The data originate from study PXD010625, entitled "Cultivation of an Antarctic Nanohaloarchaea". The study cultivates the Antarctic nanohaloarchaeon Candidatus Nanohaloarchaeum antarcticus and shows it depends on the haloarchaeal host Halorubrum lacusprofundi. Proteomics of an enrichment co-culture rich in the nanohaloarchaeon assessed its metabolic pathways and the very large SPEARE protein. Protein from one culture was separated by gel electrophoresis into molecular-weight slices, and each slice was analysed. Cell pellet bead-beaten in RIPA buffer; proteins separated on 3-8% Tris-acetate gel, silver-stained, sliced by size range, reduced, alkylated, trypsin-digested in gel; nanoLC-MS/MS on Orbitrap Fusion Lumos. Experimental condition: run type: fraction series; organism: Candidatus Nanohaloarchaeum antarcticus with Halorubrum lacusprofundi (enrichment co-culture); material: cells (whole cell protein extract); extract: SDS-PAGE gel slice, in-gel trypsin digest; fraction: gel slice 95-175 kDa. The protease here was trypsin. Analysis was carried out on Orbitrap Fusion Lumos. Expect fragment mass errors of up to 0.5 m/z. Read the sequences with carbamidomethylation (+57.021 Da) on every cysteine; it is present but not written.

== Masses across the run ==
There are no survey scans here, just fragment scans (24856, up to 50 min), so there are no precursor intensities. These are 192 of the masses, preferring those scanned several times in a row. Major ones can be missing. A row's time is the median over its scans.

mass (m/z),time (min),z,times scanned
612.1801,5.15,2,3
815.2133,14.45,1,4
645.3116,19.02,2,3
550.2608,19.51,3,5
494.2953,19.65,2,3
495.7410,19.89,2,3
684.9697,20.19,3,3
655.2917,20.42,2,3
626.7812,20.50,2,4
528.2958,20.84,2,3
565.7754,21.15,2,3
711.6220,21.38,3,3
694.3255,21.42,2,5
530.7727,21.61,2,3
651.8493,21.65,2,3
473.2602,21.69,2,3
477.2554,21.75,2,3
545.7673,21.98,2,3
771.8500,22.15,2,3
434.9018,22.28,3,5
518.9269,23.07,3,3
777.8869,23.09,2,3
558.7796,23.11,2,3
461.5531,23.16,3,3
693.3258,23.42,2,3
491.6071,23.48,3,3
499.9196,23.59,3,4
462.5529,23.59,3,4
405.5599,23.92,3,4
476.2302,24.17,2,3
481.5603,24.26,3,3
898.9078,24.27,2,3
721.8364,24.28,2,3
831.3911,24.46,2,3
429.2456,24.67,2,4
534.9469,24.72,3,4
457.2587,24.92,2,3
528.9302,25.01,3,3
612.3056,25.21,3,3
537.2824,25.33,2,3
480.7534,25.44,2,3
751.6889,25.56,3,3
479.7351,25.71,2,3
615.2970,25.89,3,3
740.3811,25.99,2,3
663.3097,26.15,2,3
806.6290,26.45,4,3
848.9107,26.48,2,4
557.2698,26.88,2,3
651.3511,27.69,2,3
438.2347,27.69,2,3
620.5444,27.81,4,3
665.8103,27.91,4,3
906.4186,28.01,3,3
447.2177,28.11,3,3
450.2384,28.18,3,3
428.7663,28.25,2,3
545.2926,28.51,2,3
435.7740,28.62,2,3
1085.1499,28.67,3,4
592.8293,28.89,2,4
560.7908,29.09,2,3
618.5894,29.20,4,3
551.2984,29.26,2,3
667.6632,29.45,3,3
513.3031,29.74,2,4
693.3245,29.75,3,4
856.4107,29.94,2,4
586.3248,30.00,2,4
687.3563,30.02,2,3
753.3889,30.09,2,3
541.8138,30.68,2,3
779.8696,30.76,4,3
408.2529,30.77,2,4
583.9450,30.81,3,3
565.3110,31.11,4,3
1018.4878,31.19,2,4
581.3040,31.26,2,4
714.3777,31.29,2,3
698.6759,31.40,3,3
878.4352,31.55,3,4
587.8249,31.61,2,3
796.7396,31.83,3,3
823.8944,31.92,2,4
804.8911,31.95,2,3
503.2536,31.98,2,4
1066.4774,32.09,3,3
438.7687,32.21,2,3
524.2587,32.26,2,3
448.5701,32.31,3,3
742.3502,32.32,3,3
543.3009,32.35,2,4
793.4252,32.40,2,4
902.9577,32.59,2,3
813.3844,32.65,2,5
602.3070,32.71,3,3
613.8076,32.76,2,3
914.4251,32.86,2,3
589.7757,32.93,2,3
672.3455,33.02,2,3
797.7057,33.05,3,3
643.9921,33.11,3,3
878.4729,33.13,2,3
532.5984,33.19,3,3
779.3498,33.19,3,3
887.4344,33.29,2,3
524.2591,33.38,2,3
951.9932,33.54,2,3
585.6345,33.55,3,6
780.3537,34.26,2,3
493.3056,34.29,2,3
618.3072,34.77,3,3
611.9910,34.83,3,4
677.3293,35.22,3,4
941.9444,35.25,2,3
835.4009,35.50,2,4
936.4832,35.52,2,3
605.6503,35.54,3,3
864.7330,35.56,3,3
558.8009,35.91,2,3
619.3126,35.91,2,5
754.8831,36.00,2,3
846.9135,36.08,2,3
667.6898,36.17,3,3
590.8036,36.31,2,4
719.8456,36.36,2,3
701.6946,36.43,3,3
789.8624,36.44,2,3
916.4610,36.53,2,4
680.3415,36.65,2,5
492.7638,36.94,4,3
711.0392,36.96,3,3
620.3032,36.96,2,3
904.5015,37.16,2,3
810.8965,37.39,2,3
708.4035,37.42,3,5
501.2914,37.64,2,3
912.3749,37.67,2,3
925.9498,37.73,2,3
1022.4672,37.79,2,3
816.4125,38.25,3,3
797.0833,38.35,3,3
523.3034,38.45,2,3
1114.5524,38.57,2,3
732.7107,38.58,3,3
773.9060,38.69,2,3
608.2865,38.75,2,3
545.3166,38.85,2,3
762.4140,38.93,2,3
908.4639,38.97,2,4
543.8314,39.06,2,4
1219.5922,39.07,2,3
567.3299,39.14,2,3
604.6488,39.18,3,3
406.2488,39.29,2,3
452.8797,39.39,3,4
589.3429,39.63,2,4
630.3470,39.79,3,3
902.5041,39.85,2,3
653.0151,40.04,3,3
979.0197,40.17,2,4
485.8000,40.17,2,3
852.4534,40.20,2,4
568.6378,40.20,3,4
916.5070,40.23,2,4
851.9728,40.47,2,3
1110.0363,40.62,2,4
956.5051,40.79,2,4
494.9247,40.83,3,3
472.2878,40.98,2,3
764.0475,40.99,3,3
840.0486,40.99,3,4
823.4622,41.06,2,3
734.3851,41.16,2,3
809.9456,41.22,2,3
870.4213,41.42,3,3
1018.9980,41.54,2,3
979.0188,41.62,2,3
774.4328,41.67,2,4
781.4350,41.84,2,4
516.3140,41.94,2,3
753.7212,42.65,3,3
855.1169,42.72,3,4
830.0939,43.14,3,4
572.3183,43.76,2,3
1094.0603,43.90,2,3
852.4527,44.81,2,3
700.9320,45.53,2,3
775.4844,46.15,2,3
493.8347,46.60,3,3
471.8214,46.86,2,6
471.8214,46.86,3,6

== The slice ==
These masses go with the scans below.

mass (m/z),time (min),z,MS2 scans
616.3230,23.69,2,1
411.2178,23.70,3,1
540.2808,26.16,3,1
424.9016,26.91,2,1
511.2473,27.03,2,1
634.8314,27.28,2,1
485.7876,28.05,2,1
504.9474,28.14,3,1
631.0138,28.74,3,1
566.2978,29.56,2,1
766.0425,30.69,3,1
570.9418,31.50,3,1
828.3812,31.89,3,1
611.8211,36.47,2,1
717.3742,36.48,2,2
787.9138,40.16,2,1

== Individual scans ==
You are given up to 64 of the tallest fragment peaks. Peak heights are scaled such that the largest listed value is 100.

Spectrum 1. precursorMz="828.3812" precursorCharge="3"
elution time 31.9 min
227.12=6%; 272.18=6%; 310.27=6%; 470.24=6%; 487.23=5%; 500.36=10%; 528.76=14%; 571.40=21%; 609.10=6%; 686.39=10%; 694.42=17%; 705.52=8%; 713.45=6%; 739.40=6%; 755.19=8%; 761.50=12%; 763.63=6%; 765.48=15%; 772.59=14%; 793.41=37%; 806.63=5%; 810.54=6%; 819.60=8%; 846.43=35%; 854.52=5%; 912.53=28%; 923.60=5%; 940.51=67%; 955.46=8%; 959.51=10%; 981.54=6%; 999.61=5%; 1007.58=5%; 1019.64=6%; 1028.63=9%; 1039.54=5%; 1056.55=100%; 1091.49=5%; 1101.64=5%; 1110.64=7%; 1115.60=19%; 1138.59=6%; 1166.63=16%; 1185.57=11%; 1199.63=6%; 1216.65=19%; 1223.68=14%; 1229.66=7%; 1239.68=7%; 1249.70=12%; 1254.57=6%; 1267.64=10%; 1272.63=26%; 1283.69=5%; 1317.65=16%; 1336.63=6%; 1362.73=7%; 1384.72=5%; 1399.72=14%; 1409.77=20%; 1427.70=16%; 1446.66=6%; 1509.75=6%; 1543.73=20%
Top candidate: RSEGTYVFPETCPICDAPVER
ID confidence: near certain
Fragment matches:
y4	500.36
y5	571.40
y6	686.39
y7	846.43
y8	959.51
y9	1056.55
y9^2+	528.76
y10	1216.65
y10^2+	609.10
y11	1317.65
y12	1446.66
y13	1543.73
y13^2+	772.59
b6	694.42
b7	793.41
b8	940.51
b10	1166.63
b11	1267.64
b12	1427.70
b14^2+	819.60
y9-NH3	1039.54
y10-NH3	1199.63
b2-NH3	227.12
b9-H2O	1019.64
b11-H2O	1249.70
b12-H2O^2+	705.52
b14-H2O^2+	810.54
a7	765.48
a8	912.53
a12	1399.72

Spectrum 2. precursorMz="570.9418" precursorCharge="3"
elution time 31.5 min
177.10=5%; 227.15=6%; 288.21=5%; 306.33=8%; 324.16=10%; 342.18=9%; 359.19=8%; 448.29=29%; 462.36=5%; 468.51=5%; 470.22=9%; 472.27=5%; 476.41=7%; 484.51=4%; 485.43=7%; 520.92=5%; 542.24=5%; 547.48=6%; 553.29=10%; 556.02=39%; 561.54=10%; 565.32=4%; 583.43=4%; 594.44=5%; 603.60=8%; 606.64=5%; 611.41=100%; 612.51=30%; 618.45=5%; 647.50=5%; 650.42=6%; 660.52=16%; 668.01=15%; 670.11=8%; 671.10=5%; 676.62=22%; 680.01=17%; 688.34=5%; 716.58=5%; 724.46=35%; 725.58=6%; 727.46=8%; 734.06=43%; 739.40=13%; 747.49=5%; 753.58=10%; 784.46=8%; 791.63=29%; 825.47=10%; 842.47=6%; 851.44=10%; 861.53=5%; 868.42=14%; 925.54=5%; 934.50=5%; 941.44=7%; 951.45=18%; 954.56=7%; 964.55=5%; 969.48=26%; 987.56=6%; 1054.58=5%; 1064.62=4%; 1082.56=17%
Top candidate: EDDQLRETLYCIR
ID confidence: near certain
Fragment matches:
y2	288.21
y3	448.29
y4	611.41
y4^2+	306.33
y5	724.46
y6	825.47
y7	954.56
y8^2+	556.02
y10^2+	676.62
y11^2+	734.06
y12^2+	791.63
b8	987.56
b2-H2O	227.15
b3-H2O	342.18
b4-H2O	470.22
b6-H2O	739.40
b7-H2O	868.42
b8-H2O	969.48
b9-H2O	1082.56
y5 isotope	725.58

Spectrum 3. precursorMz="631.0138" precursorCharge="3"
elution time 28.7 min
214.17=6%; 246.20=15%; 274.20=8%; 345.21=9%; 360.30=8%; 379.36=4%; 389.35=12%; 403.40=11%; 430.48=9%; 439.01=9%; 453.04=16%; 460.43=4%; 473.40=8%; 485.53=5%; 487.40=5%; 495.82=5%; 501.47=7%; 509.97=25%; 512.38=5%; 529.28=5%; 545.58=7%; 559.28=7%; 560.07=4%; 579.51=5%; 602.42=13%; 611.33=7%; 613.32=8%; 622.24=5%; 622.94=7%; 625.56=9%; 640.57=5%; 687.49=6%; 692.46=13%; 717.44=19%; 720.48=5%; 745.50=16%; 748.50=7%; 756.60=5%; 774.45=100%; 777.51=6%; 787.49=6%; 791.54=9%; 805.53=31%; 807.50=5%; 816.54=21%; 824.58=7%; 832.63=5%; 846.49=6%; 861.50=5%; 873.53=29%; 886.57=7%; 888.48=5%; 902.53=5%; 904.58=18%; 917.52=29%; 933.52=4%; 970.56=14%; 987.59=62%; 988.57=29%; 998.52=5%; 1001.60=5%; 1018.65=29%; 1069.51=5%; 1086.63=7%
Top candidate: IKHPSEIVNVGDEINVK
ID confidence: near certain
Fragment matches:
y2	246.20
y3	360.30
y4	473.40
y5	602.42
y6	717.44
y7	774.45
y8	873.53
y9	987.59
y10	1086.63
b3	379.36
b6	692.46
b7	805.53
b7^2+	403.40
b8	904.58
b8^2+	453.04
b9	1018.65
b9^2+	509.97
y9-NH3	970.56
y15-H2O^2+	816.54
b7-H2O	787.49
b8-H2O	886.57
b9-NH3	1001.60
a2	214.17
a7	777.51
y9 isotope	988.57

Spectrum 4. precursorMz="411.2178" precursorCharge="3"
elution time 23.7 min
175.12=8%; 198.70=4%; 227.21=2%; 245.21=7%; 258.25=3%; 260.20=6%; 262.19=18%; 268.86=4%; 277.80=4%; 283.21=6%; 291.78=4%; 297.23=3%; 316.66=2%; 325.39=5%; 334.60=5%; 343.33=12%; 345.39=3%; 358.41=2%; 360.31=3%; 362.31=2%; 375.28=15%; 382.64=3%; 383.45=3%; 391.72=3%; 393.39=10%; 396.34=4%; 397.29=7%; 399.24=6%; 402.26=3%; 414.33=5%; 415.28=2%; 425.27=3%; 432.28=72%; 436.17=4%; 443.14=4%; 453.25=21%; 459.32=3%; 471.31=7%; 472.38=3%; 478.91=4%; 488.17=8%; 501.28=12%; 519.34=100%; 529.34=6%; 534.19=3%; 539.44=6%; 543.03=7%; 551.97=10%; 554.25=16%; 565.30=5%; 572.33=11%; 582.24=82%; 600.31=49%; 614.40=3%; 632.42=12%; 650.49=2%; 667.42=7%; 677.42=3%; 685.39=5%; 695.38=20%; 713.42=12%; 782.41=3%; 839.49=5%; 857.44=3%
Top candidate: EQRGELSGLSR
ID confidence: near certain
Fragment matches:
y1	175.12
y2	262.19
y3	375.28
y4	432.28
y5	519.34
y5^2+	260.20
y6	632.42
y9^2+	488.17
y10^2+	551.97
b2	258.25
b4	471.31
b5	600.31
b6	713.42
b8	857.44
b10^2+	529.34
y2-NH3	245.21
y5-H2O	501.28
b4-H2O	453.25
b5-H2O	582.24
b6-H2O	695.38
b7-H2O	782.41
a5	572.33
b4 isotope	472.38

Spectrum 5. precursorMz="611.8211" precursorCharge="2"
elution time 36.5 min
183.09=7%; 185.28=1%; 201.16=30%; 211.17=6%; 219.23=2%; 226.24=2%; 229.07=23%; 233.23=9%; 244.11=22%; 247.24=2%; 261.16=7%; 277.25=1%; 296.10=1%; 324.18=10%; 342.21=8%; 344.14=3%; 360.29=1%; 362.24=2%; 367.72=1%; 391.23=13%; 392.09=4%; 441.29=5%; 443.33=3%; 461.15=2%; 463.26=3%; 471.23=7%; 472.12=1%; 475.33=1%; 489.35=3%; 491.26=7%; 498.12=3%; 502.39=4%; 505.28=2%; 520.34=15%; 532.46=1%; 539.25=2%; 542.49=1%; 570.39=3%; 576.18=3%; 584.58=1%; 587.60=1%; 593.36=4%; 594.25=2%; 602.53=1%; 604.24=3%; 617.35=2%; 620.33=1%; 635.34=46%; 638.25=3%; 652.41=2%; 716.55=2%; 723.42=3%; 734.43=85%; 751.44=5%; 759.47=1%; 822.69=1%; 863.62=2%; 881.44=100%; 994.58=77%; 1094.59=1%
Top candidate: EVLFVDEFPK
ID confidence: near certain
Fragment matches:
y2	244.11
y3	391.23
y4	520.34
y5	635.34
y6	734.43
y7	881.44
y7^2+	441.29
y8	994.58
b2	229.07
b3	342.21
b4	489.35
y2-H2O	226.24
y4-H2O	502.39
b2-H2O	211.17
b3-H2O	324.18
b4-H2O	471.23
b5-H2O	570.39
a2	201.16
y3 isotope	392.09
b4-H2O isotope	472.12

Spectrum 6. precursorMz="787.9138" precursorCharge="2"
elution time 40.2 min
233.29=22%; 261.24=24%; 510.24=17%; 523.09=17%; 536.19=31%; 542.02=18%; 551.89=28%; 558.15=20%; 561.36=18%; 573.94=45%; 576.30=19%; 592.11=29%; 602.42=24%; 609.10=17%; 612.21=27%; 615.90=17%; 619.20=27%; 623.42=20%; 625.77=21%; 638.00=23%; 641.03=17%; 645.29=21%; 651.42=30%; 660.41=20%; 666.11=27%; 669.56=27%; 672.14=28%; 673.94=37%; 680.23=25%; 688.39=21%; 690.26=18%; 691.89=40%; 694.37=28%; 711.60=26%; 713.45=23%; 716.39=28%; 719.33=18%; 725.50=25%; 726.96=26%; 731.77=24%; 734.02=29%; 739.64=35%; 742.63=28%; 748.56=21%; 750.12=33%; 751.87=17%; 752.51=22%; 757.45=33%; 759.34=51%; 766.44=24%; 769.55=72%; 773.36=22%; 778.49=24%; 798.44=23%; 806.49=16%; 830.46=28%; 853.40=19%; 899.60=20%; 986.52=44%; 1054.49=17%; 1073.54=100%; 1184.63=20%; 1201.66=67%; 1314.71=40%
Top candidate: LFLQSSTFDTFLR
ID confidence: near certain
Fragment matches:
y4	536.19
y5	651.42
y6	798.44
y7	899.60
y8	986.52
y9	1073.54
y10	1201.66
y11	1314.71
b2	261.24
y10-NH3	1184.63
b7-H2O	759.34
a2	233.29
a5	561.36

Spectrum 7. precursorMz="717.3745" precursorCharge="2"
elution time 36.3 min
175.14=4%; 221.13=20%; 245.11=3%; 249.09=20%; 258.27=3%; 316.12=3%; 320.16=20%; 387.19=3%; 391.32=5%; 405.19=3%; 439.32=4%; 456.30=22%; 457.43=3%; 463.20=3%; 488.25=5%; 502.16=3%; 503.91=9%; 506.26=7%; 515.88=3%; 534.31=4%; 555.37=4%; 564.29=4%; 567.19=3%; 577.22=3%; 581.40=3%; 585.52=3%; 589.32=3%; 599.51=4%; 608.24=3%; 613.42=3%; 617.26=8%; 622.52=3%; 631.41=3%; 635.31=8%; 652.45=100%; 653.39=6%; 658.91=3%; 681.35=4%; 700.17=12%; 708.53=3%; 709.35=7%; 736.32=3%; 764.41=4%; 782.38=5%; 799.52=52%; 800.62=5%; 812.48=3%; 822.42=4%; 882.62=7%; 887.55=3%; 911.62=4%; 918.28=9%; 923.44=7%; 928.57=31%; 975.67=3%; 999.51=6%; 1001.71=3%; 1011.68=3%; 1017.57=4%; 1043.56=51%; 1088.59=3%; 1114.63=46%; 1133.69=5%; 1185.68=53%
Top candidate: TFAADEFPVPAIR
ID confidence: near certain
Fragment matches:
y1	175.14
y4	456.30
y5	555.37
y6	652.45
y7	799.52
y8	928.57
y9	1043.56
y10	1114.63
y11	1185.68
b2	249.09
b3	320.16
b4	391.32
b5	506.26
b6	635.31
b7	782.38
y4-NH3	439.32
y8-NH3	911.62
b5-H2O	488.25
b6-H2O	617.26
b7-H2O	764.41
a2	221.13
parent-H2O^2+	708.53
y4 isotope	457.43
y6 isotope	653.39
y7 isotope	800.62

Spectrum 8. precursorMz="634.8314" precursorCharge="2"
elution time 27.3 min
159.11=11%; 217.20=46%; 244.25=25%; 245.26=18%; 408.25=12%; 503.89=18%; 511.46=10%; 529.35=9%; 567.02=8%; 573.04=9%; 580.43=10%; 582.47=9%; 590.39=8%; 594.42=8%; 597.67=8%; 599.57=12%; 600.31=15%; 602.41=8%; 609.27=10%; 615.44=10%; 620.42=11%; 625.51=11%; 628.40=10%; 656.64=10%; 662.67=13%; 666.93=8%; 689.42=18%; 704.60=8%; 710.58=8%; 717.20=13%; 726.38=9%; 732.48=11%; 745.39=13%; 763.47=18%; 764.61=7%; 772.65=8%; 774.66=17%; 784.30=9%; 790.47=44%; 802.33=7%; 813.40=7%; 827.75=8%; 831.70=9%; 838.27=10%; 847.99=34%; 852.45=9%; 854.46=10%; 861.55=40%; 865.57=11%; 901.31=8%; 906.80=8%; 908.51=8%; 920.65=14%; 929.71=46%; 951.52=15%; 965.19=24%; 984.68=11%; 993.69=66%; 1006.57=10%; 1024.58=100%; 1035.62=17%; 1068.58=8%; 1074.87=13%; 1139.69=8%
Top candidate: MIYATSSATVPK
ID confidence: near certain
Fragment matches:
y2	244.25
y6	602.41
y7	689.42
y8	790.47
y9	861.55
y10	1024.58
b3	408.25
b5	580.43
y10-H2O	1006.57
b9-H2O	908.51
a2	217.20
a7	726.38

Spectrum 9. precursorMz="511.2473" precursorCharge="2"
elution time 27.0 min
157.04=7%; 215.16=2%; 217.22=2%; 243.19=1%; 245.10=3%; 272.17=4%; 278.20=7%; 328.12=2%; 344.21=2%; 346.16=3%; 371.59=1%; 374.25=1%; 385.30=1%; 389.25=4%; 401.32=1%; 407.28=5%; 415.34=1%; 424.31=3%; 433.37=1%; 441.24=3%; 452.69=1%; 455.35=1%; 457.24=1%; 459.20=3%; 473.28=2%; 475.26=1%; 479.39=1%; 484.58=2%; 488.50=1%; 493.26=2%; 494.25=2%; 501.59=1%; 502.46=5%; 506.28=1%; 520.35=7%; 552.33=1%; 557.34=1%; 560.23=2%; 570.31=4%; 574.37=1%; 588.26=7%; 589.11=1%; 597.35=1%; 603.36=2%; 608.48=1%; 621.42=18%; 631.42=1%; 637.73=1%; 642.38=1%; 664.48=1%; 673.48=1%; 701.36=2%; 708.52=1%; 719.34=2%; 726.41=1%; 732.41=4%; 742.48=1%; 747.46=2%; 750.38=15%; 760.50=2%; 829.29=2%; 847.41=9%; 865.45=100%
Top candidate: GVDETLEMK
ID confidence: near certain
Fragment matches:
y2	278.20
y3	407.28
y4	520.35
y5	621.42
y6	750.38
y7	865.45
b2	157.04
b3	272.17
y3-H2O	389.25
y6-H2O	732.41
y7-H2O^2+	424.31
y7-H2O or a8	847.41

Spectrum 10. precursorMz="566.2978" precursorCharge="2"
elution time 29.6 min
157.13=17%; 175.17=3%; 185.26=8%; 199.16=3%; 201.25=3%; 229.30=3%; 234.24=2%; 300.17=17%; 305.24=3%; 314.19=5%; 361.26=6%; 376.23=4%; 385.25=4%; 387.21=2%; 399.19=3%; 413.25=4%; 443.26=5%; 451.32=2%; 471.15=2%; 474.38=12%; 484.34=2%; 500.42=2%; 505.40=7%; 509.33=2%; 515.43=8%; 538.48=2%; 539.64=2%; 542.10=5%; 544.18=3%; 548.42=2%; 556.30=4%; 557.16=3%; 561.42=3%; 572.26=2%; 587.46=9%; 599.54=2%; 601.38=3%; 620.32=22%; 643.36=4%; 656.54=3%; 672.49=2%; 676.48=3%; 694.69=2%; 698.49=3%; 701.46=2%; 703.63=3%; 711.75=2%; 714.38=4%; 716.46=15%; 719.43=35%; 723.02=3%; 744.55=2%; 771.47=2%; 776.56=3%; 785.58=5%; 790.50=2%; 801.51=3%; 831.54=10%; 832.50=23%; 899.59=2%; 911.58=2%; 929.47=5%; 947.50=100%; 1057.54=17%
Top candidate: AIDLVDEAASK
ID confidence: near certain
Fragment matches:
y2	234.24
y3	305.24
y4	376.23
y5	505.40
y6	620.32
y7	719.43
y8	832.50
y9	947.50
y9^2+	474.38
b2	185.26
b3	300.17
b4	413.25
y7-H2O	701.46
y9-H2O	929.47
a2	157.13
a4	385.25
a5	484.34

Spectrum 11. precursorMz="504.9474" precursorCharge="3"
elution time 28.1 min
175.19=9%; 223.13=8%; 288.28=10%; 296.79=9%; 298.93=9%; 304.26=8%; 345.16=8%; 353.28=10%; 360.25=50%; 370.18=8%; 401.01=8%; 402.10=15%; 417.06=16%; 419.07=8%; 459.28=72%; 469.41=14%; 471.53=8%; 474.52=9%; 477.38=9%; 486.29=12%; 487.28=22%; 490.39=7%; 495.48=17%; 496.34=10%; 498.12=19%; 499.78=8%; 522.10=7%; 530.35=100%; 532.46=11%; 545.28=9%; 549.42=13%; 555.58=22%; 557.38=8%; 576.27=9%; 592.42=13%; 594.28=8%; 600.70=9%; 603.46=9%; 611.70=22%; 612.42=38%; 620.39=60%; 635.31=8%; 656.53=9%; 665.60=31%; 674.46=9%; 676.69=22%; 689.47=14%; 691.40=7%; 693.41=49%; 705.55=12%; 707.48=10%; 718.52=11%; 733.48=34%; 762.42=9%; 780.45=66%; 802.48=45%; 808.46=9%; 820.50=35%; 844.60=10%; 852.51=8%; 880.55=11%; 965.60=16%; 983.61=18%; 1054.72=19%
Top candidate: LLHGQALSYAVANR
ID confidence: near certain
Fragment matches:
y1	175.19
y3	360.25
y4	459.28
y5	530.35
y6	693.41
y7	780.45
b5	549.42
b6	620.39
b7	733.48
b8	820.50
b9	983.61
b10	1054.72
y7-H2O	762.42
y13-H2O^2+	691.40
b8-H2O	802.48
b9-H2O	965.60
a6	592.42

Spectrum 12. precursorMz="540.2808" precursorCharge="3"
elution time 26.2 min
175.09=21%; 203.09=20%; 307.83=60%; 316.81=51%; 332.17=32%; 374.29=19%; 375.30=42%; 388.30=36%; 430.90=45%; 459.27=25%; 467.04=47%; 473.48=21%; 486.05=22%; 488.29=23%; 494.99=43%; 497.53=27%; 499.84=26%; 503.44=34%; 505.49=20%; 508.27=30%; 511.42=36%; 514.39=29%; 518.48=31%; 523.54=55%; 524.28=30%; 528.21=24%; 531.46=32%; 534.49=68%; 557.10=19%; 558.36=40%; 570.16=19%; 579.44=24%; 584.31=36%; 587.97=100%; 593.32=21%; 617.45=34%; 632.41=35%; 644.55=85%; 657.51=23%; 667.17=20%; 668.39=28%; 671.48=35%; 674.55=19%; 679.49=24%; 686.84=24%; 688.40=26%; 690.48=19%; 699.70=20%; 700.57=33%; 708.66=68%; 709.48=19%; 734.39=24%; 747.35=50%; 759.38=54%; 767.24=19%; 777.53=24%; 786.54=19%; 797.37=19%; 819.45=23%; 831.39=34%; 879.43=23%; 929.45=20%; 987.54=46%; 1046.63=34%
Top candidate: SDEIKADIDEKISR
ID confidence: near certain
Fragment matches:
y3	375.30
y4	503.44
y5	632.41
y5^2+	316.81
y6	747.35
y6^2+	374.29
y7^2+	430.90
y8^2+	488.29
y9	1046.63
y10^2+	587.97
y11^2+	644.55
y13^3+	511.42
b2	203.09
b3	332.17
b7	759.38
b9	987.54
b12^2+	679.49
y1 or a2	175.09
parent-H2O^3+	534.49

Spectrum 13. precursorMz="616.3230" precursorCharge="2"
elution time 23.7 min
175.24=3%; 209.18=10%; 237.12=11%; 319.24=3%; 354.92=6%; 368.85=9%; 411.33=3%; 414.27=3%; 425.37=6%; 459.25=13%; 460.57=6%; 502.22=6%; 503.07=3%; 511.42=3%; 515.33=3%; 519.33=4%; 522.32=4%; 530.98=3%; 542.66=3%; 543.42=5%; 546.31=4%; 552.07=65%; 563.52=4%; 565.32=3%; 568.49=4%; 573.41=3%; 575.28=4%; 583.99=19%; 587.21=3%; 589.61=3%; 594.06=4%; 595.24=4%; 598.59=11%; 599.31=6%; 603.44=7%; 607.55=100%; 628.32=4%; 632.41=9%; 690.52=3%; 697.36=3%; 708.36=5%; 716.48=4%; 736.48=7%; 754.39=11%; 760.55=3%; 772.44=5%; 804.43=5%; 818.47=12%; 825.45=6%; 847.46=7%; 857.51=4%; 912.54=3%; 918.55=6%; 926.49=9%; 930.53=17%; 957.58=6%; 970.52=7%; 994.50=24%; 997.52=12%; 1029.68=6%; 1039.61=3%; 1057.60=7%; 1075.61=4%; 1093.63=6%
The same neutral mass as scan 4, in a different charge state and at about the same time. Shared peaks include that scan's b8, y1, y5, y6 and y10^2+.
Top candidate: EQRGELSGLSR
ID confidence: near certain
Fragment matches:
y1	175.24
y5	519.33
y6	632.41
y8	818.47
y10^2+	552.07
b8	857.51
b9	970.52
b10	1057.60
y5-NH3	502.22
y9-NH3	957.58
b10-H2O	1039.61
a7	772.44
parent-H2O^2+	607.55

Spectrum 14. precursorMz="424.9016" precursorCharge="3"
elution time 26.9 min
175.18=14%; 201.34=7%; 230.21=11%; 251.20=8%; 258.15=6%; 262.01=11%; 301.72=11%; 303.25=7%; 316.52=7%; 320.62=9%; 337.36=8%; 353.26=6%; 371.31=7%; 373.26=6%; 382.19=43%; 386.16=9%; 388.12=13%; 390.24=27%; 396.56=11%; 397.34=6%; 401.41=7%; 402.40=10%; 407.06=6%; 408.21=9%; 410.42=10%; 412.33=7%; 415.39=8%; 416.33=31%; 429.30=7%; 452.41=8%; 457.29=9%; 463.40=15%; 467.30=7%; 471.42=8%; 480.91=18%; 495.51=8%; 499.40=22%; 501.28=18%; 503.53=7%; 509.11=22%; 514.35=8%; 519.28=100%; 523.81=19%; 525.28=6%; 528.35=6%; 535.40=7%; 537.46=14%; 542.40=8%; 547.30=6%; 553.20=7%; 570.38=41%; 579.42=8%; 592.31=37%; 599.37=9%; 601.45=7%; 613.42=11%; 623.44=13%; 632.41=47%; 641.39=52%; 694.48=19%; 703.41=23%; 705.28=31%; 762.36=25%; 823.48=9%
Top candidate: KEGALAAIENTR
ID confidence: near certain
Fragment matches:
y1	175.18
y3	390.24
y4	519.28
y5	632.41
y6	703.41
b4	386.16
b6	570.38
b7	641.39
y3-NH3	373.26
y4-H2O	501.28
b7-H2O	623.44
a2	230.21
b5 or b10^2+	499.40

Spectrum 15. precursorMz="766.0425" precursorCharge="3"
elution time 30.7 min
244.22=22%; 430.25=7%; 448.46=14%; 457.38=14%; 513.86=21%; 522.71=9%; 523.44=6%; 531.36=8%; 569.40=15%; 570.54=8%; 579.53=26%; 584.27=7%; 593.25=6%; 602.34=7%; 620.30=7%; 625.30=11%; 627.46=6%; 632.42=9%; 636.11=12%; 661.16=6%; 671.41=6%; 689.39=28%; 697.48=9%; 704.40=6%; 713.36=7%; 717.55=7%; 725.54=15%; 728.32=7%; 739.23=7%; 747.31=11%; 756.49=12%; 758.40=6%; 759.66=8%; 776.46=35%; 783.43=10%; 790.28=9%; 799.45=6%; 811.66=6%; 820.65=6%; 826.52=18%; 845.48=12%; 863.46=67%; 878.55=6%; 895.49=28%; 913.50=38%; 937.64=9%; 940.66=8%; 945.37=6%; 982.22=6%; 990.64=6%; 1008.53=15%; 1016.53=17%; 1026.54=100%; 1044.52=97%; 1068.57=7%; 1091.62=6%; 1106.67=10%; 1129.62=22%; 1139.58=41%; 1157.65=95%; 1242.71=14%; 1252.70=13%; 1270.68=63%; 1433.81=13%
Top candidate: RLPSDQESMLLYSSGTTGEPK
ID confidence: near certain
Fragment matches:
y2	244.22
y4	430.25
y5	531.36
y6	632.42
y7	689.39
y8	776.46
y9	863.46
y10	1026.54
y10^2+	513.86
y11	1139.58
y12	1252.70
b5	569.40
b6	697.48
b7	826.52
b8	913.50
b8^2+	457.38
b9	1044.52
b9^2+	522.71
b10	1157.65
b10^2+	579.53
b11	1270.68
b11^2+	636.11
b12	1433.81
b12^2+	717.55
y7-H2O	671.41
y8-H2O	758.40
y9-H2O	845.48
y10-H2O	1008.53
b8-H2O	895.49
a9	1016.53

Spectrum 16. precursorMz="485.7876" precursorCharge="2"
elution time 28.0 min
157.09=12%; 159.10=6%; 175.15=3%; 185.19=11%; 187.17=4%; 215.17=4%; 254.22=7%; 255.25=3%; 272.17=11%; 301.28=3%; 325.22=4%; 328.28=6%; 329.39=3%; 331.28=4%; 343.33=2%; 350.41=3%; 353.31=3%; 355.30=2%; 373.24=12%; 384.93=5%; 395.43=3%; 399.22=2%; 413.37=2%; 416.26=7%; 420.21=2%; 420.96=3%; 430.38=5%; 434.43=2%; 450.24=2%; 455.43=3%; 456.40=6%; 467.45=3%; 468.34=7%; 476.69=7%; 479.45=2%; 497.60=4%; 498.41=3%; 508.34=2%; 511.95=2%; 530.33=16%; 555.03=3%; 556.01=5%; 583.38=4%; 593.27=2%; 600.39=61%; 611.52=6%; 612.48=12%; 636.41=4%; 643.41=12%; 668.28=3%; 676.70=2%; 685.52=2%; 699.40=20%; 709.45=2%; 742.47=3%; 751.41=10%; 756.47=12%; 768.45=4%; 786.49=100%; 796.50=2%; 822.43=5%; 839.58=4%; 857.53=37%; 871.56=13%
Top candidate: LASVNLTPR
ID confidence: near certain
Fragment matches:
y1	175.15
y3	373.24
y5	600.39
y7	786.49
y8	857.53
b2	185.19
b8	796.50
y3-H2O	355.30
y5-NH3	583.38
y8-H2O	839.58
b4-H2O	353.31
y1-H2O or a2	157.09
y2 or b3	272.17
y6 or b7	699.40

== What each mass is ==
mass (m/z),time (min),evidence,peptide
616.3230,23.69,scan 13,EQRGELSGLSR
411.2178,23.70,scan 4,EQRGELSGLSR
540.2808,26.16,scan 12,SDEIKADIDEKISR
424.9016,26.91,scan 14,KEGALAAIENTR
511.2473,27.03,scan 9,GVDETLEMK
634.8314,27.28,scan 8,MIYATSSATVPK
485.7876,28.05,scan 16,LASVNLTPR
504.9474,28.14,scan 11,LLHGQALSYAVANR
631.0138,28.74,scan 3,IKHPSEIVNVGDEINVK
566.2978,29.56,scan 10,AIDLVDEAASK
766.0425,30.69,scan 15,RLPSDQESMLLYSSGTTGEPK
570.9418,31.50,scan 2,EDDQLRETLYCIR
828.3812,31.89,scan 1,RSEGTYVFPETCPICDAPVER
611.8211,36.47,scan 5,EVLFVDEFPK
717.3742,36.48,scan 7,TFAADEFPVPAIR
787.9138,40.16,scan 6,LFLQSSTFDTFLR